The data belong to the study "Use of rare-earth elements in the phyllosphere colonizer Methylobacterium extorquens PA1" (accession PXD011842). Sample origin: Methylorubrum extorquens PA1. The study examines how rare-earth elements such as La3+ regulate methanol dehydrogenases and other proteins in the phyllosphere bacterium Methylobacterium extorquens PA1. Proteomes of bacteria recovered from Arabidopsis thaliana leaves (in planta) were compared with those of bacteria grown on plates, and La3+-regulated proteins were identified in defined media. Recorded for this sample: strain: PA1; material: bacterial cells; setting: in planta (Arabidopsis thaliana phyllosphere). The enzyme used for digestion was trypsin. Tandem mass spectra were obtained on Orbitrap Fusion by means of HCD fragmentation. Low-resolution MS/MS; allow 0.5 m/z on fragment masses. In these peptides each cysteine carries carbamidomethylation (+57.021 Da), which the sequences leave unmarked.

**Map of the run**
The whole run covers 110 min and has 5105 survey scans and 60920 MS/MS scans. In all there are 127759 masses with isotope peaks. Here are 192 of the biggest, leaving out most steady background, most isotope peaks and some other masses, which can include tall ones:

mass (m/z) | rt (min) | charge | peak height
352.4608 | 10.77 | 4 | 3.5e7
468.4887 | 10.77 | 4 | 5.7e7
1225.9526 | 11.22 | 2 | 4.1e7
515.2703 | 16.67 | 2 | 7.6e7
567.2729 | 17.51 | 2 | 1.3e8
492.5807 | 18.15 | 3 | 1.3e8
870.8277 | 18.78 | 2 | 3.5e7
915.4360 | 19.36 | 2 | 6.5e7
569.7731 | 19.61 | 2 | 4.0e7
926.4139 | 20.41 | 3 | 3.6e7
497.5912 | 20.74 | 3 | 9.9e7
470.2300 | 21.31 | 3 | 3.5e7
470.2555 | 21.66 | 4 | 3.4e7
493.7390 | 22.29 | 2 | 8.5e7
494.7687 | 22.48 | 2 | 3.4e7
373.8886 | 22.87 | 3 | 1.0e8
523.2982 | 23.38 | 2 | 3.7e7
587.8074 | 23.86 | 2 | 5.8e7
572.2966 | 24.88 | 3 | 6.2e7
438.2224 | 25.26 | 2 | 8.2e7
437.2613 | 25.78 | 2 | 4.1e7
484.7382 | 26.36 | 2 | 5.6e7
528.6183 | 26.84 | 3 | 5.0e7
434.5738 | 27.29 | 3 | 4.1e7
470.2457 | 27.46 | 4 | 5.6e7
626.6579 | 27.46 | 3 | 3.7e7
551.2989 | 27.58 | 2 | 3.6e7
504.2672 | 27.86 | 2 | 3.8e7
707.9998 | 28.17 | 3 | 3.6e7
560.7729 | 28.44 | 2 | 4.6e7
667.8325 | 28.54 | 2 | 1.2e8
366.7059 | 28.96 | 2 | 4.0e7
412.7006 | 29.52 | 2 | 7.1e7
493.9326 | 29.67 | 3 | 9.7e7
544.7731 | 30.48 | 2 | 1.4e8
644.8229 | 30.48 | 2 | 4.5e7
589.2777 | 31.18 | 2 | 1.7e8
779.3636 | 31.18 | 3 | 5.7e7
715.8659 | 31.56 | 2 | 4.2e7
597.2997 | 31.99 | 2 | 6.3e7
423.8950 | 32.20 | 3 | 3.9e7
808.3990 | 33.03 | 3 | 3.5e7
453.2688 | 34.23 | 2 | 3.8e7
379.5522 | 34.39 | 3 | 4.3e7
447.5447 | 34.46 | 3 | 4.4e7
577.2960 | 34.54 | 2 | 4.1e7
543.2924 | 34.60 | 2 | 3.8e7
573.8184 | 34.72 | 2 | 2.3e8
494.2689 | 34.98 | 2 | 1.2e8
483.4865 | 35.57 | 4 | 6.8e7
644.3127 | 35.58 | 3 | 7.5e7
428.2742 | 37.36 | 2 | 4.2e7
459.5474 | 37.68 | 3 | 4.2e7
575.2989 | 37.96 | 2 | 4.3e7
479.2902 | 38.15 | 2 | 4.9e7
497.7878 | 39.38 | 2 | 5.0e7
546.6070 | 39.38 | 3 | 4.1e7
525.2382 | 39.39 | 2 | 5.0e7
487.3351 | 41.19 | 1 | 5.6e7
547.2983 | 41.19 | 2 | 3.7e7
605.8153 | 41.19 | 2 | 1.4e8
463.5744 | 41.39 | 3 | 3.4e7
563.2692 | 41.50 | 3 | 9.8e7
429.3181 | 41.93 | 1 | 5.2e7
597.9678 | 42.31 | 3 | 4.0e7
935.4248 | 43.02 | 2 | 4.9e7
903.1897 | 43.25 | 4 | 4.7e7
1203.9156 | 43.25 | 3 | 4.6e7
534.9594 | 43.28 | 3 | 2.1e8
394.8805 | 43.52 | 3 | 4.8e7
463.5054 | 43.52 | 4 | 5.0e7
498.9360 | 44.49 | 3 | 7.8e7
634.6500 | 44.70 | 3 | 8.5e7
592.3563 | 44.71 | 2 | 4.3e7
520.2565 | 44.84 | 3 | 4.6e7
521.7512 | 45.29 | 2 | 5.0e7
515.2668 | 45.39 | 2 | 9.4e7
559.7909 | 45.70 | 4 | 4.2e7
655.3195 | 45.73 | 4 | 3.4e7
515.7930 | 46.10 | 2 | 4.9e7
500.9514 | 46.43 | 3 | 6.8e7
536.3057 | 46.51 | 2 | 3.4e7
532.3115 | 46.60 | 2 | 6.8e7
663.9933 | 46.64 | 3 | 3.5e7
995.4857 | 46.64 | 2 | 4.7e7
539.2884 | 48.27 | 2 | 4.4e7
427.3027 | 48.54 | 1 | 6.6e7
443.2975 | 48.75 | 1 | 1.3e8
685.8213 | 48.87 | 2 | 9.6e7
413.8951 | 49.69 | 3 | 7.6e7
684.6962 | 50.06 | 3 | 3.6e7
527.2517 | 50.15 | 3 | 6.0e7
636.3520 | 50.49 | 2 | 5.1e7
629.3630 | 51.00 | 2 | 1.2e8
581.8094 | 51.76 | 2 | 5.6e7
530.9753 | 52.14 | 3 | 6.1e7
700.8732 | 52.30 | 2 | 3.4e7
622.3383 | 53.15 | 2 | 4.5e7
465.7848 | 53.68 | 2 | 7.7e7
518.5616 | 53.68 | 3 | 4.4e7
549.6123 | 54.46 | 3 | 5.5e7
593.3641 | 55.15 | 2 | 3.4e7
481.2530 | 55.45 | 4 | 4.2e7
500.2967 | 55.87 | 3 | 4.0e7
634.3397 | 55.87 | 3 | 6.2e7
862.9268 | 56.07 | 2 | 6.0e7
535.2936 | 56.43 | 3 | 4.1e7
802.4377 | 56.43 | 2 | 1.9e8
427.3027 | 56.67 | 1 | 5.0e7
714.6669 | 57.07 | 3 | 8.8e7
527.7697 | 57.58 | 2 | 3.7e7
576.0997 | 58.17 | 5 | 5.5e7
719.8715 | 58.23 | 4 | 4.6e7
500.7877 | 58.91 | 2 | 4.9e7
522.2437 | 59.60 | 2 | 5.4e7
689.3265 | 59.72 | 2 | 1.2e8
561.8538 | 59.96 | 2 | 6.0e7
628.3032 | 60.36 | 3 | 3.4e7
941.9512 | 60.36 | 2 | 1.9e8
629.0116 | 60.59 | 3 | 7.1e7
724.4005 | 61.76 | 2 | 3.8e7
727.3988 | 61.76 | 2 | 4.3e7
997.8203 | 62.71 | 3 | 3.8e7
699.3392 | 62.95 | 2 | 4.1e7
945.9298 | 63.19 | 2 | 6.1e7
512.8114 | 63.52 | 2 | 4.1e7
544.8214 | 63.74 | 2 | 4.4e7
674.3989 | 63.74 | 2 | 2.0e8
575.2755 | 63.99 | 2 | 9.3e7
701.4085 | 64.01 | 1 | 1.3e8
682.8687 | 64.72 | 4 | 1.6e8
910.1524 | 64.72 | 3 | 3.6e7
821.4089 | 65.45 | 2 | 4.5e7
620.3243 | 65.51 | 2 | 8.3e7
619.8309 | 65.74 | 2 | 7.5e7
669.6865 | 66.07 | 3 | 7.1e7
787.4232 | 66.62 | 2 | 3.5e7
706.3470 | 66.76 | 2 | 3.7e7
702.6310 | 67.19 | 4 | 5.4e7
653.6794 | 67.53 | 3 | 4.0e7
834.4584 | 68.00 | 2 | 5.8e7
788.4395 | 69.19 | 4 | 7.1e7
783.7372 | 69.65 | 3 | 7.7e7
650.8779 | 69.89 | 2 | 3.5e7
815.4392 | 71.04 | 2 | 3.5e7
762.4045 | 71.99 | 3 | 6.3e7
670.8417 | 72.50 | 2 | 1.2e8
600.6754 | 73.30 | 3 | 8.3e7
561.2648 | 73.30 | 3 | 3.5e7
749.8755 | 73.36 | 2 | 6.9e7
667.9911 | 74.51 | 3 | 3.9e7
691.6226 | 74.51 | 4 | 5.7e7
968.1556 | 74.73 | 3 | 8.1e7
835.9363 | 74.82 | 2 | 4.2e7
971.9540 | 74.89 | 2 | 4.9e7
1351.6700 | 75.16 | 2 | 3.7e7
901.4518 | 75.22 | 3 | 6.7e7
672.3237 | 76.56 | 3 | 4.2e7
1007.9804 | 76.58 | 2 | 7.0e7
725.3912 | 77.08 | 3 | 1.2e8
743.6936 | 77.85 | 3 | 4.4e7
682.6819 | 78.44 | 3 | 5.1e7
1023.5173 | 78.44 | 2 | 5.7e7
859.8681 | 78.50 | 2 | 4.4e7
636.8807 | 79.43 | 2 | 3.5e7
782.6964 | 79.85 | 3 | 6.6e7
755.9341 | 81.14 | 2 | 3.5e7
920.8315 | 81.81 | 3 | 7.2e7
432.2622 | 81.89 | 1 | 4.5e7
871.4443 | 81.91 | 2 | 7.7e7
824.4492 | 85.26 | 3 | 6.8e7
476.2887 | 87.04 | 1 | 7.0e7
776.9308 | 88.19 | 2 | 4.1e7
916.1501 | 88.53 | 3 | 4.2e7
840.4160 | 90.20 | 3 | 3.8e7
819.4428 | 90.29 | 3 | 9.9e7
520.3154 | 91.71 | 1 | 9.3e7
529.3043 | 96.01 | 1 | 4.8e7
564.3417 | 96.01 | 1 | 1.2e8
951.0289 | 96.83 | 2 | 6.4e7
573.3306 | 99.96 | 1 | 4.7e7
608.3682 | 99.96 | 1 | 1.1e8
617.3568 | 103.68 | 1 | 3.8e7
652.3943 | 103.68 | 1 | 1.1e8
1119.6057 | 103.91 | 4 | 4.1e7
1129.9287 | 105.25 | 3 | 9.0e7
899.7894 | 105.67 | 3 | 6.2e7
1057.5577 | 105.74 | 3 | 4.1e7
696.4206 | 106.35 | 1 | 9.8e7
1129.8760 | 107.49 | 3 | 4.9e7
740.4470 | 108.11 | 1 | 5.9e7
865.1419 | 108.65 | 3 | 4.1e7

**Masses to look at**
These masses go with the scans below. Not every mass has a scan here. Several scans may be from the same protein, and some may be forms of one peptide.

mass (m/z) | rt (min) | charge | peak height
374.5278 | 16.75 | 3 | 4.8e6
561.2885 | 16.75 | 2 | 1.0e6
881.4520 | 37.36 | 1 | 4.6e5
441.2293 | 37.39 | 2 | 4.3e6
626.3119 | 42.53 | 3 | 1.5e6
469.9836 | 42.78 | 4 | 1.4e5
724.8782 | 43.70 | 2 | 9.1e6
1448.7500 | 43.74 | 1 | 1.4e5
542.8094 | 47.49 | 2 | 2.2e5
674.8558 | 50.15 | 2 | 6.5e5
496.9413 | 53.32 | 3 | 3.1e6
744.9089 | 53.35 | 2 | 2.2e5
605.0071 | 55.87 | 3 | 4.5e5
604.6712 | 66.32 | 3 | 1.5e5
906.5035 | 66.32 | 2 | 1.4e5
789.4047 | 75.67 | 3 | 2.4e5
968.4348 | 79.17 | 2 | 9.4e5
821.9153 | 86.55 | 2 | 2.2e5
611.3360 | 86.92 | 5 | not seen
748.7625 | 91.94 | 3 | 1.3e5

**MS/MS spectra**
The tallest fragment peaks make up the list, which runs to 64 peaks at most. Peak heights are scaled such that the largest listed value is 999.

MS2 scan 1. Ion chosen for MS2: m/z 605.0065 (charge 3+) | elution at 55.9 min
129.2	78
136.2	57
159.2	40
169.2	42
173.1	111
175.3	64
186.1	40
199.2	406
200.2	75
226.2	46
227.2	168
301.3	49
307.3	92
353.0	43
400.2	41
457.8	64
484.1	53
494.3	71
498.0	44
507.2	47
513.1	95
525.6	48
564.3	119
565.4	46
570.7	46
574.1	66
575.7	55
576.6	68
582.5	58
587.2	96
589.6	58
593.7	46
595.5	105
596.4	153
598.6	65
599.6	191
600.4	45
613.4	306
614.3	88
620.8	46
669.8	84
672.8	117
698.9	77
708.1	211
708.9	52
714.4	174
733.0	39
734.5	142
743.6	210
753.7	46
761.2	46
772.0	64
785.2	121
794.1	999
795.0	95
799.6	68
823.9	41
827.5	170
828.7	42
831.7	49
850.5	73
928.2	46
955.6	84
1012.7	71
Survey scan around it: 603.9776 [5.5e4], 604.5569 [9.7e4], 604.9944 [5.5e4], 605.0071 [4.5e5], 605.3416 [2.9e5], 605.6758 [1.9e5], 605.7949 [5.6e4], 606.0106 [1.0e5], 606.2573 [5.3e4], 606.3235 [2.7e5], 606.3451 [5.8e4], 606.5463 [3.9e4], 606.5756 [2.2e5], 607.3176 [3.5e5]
Fragment matches: 613.4: y5; 307.3: y5++; 827.5: y7 +LT; 955.6: y8 +K; 1012.7: y9 +G; 564.3: y10++ +D; 672.8: y12++ +TD; 708.1: y13++ +A; 743.6: y14++ +A; 794.1: y15++ +T; 850.5: y16++ +L; 227.2: b2 +LL; 596.4: y5-NH3; 734.5: y14-H2O++; 199.2: a2; 714.4: y6 or b14++; 614.3: y5 M+1
Ranking: {"LLTAATDDGKLTPEIVR": "secure"}

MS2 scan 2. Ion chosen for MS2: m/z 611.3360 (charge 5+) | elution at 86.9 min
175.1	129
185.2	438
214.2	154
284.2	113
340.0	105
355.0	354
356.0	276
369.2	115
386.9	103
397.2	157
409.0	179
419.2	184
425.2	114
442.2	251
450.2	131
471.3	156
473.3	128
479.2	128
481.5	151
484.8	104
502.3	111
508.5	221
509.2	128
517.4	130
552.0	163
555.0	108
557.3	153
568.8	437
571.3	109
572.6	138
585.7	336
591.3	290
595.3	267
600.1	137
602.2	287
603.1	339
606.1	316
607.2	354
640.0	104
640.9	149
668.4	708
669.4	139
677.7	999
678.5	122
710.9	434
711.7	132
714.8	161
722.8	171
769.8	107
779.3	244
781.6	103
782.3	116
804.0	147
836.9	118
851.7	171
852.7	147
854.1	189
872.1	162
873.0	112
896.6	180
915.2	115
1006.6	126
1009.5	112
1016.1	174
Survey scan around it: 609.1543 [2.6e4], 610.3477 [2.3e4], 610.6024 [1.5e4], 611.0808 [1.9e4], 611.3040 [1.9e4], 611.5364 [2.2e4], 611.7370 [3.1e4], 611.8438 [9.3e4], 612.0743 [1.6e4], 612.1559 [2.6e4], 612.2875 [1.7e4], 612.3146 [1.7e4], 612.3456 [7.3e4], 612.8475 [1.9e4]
Fragment matches: nothing assigned
Ranking: no peptide assigned

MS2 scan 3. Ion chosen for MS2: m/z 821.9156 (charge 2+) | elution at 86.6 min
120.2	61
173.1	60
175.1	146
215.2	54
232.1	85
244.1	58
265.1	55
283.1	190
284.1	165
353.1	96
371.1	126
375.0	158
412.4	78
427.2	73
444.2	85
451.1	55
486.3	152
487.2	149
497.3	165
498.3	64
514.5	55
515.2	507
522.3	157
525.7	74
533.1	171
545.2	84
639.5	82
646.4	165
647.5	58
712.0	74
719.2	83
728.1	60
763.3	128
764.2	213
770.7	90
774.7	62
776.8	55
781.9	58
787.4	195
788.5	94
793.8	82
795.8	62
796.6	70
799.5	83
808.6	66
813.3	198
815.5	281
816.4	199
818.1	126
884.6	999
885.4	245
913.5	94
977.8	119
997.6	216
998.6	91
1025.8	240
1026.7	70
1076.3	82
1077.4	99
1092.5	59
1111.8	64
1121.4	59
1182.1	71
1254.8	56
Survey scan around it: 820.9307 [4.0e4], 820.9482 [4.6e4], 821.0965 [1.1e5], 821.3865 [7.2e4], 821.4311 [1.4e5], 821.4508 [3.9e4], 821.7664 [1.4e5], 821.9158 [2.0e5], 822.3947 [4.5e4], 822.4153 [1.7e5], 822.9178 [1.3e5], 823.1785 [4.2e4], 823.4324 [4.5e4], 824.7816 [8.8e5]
Fragment matches: nothing assigned
Ranking: unknown

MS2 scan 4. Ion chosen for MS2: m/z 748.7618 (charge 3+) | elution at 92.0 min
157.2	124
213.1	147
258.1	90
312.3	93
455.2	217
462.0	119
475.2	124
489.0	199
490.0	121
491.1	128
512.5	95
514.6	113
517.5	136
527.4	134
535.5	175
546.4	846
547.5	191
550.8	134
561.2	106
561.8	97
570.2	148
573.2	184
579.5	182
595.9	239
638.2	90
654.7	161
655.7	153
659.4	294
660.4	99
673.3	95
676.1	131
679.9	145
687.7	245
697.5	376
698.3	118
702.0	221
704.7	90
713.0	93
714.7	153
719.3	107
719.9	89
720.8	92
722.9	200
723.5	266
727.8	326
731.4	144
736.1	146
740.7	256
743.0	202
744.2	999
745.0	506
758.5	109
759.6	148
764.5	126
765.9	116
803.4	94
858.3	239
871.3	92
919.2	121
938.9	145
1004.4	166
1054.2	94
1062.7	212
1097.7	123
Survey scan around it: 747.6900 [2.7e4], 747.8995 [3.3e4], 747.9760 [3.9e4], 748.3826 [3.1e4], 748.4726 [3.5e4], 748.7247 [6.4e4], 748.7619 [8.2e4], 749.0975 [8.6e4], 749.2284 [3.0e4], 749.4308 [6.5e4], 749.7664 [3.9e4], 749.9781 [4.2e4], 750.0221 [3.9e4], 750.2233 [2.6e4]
Fragment matches: nothing assigned
Ranking: none found

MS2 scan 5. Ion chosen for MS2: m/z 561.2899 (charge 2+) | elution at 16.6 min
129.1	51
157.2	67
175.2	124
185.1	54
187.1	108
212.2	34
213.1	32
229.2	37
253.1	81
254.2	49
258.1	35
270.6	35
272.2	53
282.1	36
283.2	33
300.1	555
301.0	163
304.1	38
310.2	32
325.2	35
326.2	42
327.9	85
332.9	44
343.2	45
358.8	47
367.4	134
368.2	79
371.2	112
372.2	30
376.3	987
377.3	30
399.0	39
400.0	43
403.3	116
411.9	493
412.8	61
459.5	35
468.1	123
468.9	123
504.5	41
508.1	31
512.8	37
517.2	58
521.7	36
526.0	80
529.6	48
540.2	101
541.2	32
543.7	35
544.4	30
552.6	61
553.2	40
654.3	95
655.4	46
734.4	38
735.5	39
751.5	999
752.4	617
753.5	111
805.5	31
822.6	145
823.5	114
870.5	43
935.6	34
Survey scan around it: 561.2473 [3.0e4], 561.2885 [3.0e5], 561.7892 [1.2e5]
Fragment matches: 175.2: y1 +R; 304.1: y2 +E; 403.3: y3 +V; 540.2: y4 +H; 654.3: y5 +N; 327.9: y5++; 751.5: y6 +P; 376.3: y6++; 822.6: y7 +A; 411.9: y7++; 935.6: y8 +L; 526.0: y9++ +D; 187.1: b2 +AD; 300.1: b3 +L; 371.2: b4 +A; 157.2: y1-H2O; 734.4: y6-NH3; 367.4: y6-H2O++; 805.5: y7-NH3; 282.1: b3-H2O; 272.2: a3; 343.2: a4; 468.1: b5 or y8++; 372.2: b4 M+1; 541.2: y4 M+1; 655.4: y5 M+1; 752.4: y6 M+1
Ranking: {"ADLAPNHVER": "secure"}

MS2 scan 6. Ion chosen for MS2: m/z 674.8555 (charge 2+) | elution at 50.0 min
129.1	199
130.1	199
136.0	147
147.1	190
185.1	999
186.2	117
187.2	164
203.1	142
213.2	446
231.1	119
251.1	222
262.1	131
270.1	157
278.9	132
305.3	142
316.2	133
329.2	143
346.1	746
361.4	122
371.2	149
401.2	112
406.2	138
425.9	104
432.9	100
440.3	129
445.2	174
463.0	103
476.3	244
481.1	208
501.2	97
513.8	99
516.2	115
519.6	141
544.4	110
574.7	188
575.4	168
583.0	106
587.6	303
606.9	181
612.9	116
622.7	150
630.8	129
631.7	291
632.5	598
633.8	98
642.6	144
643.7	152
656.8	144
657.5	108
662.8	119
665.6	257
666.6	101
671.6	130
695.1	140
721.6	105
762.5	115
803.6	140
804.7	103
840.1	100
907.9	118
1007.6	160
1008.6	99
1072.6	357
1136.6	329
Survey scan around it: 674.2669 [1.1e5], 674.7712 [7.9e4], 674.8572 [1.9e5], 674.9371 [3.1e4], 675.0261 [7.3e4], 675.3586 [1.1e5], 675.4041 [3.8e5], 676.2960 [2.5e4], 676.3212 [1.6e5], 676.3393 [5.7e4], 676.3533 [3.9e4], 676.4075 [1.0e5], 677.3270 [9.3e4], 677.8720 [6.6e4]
Fragment matches: 147.1: y1 +K; 361.4: y3 +TI; 476.3: y4 +D; 575.4: y5 +V; 803.6: y7 +EV; 1007.6: y9 +GM(+15.99); 1136.6: y10 +E; 213.2: b2 +VI; 129.1: y1-H2O; 185.1: a2; 1008.6: y9 M+1
Ranking: {"VIEGM(+15.99)EVVDTIK": "secure"}

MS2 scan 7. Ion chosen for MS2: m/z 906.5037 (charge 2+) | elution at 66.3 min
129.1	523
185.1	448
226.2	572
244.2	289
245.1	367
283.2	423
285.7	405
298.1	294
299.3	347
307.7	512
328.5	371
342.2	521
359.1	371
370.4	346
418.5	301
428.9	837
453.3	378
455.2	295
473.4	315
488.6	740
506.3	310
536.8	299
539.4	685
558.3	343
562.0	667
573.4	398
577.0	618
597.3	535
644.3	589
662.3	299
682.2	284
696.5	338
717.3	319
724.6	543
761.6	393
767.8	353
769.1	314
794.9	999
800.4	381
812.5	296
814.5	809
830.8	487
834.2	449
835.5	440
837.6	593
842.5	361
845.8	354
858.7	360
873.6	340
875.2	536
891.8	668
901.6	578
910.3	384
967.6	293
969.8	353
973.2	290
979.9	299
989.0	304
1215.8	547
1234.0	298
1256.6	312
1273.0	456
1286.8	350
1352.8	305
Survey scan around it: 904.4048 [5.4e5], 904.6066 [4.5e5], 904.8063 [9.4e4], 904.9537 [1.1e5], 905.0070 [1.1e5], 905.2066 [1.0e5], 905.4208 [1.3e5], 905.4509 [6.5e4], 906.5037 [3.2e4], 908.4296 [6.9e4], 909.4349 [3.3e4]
Fragment matches: 359.1: y3 +SPR; 644.3: y6 +TAL; 814.5: y8 +AV; 901.6: y9 +S; 1215.8: y12 +SQV; 1286.8: y13 +A; 835.5: y17++; 455.2: b5; 597.3: b7 +AA; 812.5: b9 +SQ
Ranking: {"AAIAQAASQVSAVTALSPR": "secure"}

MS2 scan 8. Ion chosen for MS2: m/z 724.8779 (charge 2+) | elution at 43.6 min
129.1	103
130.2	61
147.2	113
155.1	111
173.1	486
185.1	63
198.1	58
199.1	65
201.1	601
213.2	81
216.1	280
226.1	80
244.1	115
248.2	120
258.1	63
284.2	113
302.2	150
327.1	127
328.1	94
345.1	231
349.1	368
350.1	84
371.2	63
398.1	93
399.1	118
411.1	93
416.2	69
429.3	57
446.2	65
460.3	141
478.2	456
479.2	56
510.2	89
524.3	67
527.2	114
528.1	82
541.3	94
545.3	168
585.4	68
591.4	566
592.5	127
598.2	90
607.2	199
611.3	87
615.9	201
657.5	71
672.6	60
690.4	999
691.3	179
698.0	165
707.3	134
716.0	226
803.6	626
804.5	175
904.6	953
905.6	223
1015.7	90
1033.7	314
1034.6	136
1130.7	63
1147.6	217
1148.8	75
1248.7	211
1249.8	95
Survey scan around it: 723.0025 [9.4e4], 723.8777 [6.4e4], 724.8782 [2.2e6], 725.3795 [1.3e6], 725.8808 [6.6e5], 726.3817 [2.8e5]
Fragment matches: 147.2: y1 +K; 248.2: y2 +T; 349.1: y3 +T; 478.2: y4 +E; 591.4: y5 +L; 690.4: y6 +V; 803.6: y7 +I; 904.6: y8 +T; 1033.7: y9 +E; 1147.6: y10 +N; 1248.7: y11 +T; 201.1: b2 +AE; 302.2: b3 +T; 416.2: b4 +N; 545.3: b5 +E; 129.1: y1-H2O; 460.3: y4-H2O; 1130.7: y10-NH3; 615.9: y11-H2O++; 284.2: b3-H2O; 398.1: b4-H2O; 399.1: b4-NH3; 527.2: b5-H2O; 173.1: a2; 716.0: prec-H2O++; 350.1: y3 M+1; 479.2: y4 M+1; 592.5: y5 M+1; 691.3: y6 M+1; 804.5: y7 M+1; 905.6: y8 M+1; 1034.6: y9 M+1; 1148.8: y10 M+1; 1249.8: y11 M+1
Ranking: {"AETNETIVLETTK": "secure"}

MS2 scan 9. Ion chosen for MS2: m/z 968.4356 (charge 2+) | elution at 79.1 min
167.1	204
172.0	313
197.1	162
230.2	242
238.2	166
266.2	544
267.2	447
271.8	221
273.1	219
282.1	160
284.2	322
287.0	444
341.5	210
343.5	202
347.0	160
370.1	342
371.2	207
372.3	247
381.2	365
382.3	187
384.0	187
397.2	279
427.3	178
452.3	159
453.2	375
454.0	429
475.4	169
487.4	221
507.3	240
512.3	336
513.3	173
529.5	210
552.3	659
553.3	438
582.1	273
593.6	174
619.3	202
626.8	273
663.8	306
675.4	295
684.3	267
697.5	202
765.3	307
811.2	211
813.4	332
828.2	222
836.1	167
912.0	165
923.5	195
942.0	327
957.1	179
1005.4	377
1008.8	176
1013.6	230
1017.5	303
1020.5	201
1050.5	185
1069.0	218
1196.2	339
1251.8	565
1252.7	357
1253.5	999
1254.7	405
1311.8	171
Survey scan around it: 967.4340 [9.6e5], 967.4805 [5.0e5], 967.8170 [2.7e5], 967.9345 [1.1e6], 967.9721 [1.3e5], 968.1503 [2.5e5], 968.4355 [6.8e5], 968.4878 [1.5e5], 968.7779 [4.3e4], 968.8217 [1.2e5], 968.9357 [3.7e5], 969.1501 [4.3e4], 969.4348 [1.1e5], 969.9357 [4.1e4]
Fragment matches: nothing assigned
Ranking: unidentified

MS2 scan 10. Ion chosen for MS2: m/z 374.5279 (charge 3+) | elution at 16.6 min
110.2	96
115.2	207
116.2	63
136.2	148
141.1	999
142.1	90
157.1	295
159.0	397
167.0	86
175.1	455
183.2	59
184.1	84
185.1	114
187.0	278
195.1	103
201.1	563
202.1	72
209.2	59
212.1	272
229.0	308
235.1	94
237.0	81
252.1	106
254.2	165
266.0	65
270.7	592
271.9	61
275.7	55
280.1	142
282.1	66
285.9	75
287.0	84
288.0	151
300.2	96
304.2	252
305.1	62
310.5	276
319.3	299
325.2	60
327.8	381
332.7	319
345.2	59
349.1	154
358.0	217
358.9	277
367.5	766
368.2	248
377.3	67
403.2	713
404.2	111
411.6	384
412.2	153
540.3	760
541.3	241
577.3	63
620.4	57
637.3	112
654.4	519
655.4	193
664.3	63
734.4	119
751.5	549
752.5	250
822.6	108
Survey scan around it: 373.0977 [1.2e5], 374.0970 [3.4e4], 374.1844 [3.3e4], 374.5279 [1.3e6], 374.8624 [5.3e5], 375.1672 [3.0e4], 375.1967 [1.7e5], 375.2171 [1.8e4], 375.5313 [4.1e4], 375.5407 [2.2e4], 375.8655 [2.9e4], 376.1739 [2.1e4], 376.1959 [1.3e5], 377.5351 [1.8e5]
The same neutral mass as scan 5, in a different charge state and at about the same time. Recurring here: that scan's y2, y3, y4, y5, y5++, y6, y7 and y7++.
Fragment matches: 175.1: y1 +R; 304.2: y2 +E; 403.2: y3 +V; 540.3: y4 +H; 270.7: y4++; 654.4: y5 +N; 327.8: y5++; 751.5: y6 +P; 822.6: y7 +A; 411.6: y7++; 187.0: b2 +AD; 300.2: b3 +L; 235.1: b5++ +AP; 157.1: y1-H2O; 637.3: y5-NH3; 734.4: y6-NH3; 282.1: b3-H2O; 159.0: a2; 110.2: imm H; 404.2: y3 M+1; 541.3: y4 M+1; 655.4: y5 M+1; 752.5: y6 M+1
Ranking: {"ADLAPNHVER": "secure"}

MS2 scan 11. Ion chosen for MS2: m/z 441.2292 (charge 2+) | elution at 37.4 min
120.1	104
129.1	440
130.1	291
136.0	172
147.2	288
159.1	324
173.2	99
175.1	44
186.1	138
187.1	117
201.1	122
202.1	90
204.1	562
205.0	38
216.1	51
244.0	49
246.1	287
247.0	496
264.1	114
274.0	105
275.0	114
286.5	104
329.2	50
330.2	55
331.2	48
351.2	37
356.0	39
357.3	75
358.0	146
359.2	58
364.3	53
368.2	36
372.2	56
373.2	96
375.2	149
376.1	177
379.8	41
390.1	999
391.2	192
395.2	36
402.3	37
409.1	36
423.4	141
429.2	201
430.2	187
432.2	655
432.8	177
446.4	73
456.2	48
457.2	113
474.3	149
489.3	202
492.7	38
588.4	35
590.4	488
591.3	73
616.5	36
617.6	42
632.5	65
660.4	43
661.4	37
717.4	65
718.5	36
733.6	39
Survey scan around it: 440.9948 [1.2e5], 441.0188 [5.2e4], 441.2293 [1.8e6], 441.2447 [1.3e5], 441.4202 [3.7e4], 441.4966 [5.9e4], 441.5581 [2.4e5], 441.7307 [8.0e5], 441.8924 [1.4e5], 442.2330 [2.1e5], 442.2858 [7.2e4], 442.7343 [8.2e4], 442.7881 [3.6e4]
Fragment matches: 147.2: y1 +K; 204.1: y2 +G; 390.1: y3 +W; 489.3: y4 +V; 590.4: y5 +T; 129.1: y1-H2O; 186.1: y2-H2O; 372.2: y3-H2O; 373.2: y3-NH3; 274.0: b2-H2O; 275.0: b2-NH3; 375.2: b3-H2O; 376.1: b3-NH3; 474.3: b4-H2O; 660.4: b5-H2O; 717.4: b6-H2O; 264.1: a2; 432.2: prec-H2O++; 136.0: imm Y; 159.1: imm W; 391.2: y3 M+1; 591.3: y5 M+1
Ranking: {"QYTVWGK": "secure"}

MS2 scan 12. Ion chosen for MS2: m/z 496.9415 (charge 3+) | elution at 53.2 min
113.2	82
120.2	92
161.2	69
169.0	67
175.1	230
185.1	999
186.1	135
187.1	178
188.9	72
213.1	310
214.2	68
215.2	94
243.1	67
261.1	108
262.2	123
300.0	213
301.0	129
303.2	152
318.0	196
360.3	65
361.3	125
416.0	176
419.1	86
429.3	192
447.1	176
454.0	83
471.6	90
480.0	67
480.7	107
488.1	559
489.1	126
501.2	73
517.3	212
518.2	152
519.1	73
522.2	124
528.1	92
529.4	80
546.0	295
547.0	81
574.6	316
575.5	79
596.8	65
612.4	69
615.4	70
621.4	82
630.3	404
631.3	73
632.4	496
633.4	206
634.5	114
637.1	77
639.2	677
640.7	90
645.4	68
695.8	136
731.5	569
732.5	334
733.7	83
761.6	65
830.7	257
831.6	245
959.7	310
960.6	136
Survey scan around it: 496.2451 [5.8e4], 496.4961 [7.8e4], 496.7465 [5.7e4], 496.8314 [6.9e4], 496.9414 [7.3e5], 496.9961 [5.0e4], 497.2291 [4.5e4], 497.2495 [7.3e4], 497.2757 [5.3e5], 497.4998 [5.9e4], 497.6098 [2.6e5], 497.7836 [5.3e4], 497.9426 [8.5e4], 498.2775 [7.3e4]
Fragment matches: 175.1: y1 +R; 303.2: y2 +K; 517.3: y4 +TI; 632.4: y5 +D; 731.5: y6 +V; 830.7: y7 +V; 959.7: y8 +E; 480.7: y8++; 546.0: y9++ +M; 574.6: y10++ +G; 639.2: y11++ +E; 695.8: y12++ +I; 213.1: b2 +VI; 429.3: b8++; 615.4: y5-NH3; 185.1: a2; 416.0: y7++ or y3; 633.4: y5 M+1; 732.5: y6 M+1; 960.6: y8 M+1
Ranking: {"VIEGMEVVDTIKR": "secure"}

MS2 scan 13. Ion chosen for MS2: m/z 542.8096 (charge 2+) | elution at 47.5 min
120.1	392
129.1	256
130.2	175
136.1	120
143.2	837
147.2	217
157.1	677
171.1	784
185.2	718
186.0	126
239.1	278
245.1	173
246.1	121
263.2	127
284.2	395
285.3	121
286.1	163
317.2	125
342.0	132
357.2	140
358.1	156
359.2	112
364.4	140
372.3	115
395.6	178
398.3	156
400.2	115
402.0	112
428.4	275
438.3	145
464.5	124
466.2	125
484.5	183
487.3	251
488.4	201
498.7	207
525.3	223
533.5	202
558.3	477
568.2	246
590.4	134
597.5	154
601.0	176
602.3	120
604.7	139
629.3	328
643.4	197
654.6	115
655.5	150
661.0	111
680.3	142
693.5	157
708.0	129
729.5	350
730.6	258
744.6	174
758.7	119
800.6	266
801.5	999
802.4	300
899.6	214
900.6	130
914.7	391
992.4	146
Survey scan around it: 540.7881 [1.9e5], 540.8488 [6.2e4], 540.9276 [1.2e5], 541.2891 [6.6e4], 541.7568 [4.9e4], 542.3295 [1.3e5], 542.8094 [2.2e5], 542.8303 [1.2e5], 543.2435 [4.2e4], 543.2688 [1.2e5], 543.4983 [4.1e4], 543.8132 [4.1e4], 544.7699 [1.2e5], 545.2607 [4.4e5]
Fragment matches: 487.3: y5; 558.3: y6 +A; 629.3: y7 +A; 801.5: y9 +GD; 914.7: y10 +L; 171.1: b2 +VA; 284.2: b3 +L; 655.5: b8; 157.1: y1-H2O; 438.3: b5-H2O; 143.2: a2; 428.4: a5; 802.4: y9 M+1
Ranking: {"VALGDAAGAALR": "secure"}

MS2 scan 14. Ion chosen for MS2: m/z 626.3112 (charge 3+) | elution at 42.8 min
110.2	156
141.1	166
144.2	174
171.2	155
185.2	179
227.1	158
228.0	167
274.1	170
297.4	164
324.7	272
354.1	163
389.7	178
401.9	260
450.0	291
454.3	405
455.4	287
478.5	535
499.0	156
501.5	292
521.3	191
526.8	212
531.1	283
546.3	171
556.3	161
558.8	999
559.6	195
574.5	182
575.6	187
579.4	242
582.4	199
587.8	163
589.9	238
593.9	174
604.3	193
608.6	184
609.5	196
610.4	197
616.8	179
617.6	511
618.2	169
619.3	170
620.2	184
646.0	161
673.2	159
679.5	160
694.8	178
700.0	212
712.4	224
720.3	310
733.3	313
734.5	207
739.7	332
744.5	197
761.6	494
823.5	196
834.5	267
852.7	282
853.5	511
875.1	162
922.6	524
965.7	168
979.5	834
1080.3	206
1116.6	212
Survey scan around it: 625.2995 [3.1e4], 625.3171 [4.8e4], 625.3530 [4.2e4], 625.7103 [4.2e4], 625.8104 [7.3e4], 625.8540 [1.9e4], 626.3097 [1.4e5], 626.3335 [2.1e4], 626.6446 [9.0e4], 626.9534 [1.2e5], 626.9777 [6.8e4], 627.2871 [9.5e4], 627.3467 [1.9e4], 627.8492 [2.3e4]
Fragment matches: 922.6: y8; 979.5: y9 +G; 1116.6: y10 +H; 558.8: y10++; 712.4: y13++ +PPI; 454.3: b4; 228.0: b4++; 761.6: b7 +PPI; 450.0: b8++ +H; 478.5: b9++ +G; 526.8: b10++ +P; 620.2: b12++ +EG; 744.5: b7-NH3; 582.4: b11-H2O++; 110.2: imm H
Ranking: {"RAPEPPIHGPEGFEGMR": "secure"}

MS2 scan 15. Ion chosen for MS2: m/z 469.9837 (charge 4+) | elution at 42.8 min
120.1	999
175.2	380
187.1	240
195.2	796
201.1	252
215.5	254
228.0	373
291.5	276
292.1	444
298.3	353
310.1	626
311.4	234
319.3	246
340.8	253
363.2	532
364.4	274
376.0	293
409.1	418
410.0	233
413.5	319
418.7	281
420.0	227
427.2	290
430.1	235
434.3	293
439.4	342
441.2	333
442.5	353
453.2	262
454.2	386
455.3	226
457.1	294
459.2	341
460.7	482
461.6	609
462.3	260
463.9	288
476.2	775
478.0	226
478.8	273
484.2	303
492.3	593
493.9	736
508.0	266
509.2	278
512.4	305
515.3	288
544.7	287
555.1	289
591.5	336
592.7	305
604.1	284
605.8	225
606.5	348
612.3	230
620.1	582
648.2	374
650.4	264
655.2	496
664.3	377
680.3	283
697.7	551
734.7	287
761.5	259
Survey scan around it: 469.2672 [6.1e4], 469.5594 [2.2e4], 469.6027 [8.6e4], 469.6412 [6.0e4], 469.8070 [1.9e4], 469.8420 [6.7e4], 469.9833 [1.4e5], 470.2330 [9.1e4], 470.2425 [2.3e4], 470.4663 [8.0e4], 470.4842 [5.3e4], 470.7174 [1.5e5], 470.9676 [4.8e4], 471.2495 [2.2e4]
The same neutral mass as scan 14, in a different charge state and at about the same time. The peaks in common include that scan's b4, b7 and b12++.
Fragment matches: 175.2: y1 +R; 363.2: y3 +GM; 492.3: y4 +E; 461.6: y8++; 664.3: y12++; 228.0: b2 +RA; 454.2: b4 +PE; 648.2: b6 +PP; 761.5: b7 +I; 591.5: b11++; 620.1: b12++ +G; 120.1: imm F
Ranking: {"RAPEPPIHGPEGFEGMR": "secure"}

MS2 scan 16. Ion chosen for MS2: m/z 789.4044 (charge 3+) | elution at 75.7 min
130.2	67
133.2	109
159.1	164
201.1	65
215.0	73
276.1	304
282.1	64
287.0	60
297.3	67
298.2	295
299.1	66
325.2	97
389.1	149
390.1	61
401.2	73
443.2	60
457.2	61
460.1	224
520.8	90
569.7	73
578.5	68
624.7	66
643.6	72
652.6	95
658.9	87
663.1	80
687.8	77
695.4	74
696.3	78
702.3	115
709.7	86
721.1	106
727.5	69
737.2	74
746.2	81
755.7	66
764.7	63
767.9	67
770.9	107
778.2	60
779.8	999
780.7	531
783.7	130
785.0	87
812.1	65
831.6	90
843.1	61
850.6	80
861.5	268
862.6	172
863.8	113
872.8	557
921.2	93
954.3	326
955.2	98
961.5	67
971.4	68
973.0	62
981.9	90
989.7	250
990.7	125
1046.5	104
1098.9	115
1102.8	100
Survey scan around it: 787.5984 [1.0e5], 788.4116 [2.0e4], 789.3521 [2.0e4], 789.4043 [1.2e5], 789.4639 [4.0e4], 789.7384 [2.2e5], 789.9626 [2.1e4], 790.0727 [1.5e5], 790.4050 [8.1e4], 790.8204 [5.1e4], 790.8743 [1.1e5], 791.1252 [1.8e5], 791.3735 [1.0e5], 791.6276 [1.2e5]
Fragment matches: 861.5: y7; 1102.8: y9 +IK; 658.9: y11++ +TI; 779.8: y14++ +PSG; 872.8: y15++ +W; 954.3: y16++ +Y; 1046.5: y18++ +LA; 276.1: b2 +DC; 389.1: b3 +L; 460.1: b4 +A; 989.7: y8 or y17++; 783.7: prec-H2O+++; 159.1: imm W; 862.6: y7 M+1
Ranking: {"DCLAYWPSGTIIKPQYAVQR": "secure"}

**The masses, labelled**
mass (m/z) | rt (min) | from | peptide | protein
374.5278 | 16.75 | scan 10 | ADLAPNHVER | ppiB
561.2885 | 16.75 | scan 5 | ADLAPNHVER | ppiB
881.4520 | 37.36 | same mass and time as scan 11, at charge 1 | QYTVWGK | ppiB
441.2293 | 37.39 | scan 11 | QYTVWGK | ppiB
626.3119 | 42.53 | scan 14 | RAPEPPIHGPEGFEGMR | map
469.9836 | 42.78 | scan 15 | RAPEPPIHGPEGFEGMR | map
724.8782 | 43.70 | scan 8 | AETNETIVLETTK | ppiB
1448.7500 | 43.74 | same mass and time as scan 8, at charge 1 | AETNETIVLETTK | ppiB
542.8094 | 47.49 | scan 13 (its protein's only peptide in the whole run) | VALGDAAGAALR | eutC (rests on one peptide)
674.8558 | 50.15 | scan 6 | VIEGM(+15.99)EVVDTIK | ppiB
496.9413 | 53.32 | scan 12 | VIEGMEVVDTIKR | ppiB
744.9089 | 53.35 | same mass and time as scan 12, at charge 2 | VIEGMEVVDTIKR | ppiB
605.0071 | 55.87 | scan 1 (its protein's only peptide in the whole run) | LLTAATDDGKLTPEIVR | L-threonine aldolase (A0A1S1P9M7) (rests on one peptide)
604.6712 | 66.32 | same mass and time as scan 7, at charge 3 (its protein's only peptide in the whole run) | AAIAQAASQVSAVTALSPR | TIGR01620 family protein (A0AAX3WKE1) (rests on one peptide)
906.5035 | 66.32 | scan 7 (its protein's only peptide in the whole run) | AAIAQAASQVSAVTALSPR | TIGR01620 family protein (A0AAX3WKE1) (rests on one peptide)
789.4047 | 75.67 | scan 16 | DCLAYWPSGTIIKPQYAVQR | Acetolactate synthase (A0AAX3WHF4)
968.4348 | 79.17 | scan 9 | not assigned | -
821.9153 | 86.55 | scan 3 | not assigned | -
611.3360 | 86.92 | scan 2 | not assigned | -
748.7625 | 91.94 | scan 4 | not assigned | -

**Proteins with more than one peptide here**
- Scans 5, 6, 8, 10, 11 and 12: 5 peptides of Peptidyl-prolyl cis-trans isomerase (ppiB, A0A1S1P3R2, Methylorubrum extorquens). These scans cover residues 2-14, 23-32 and 116-135 of its 153 residues.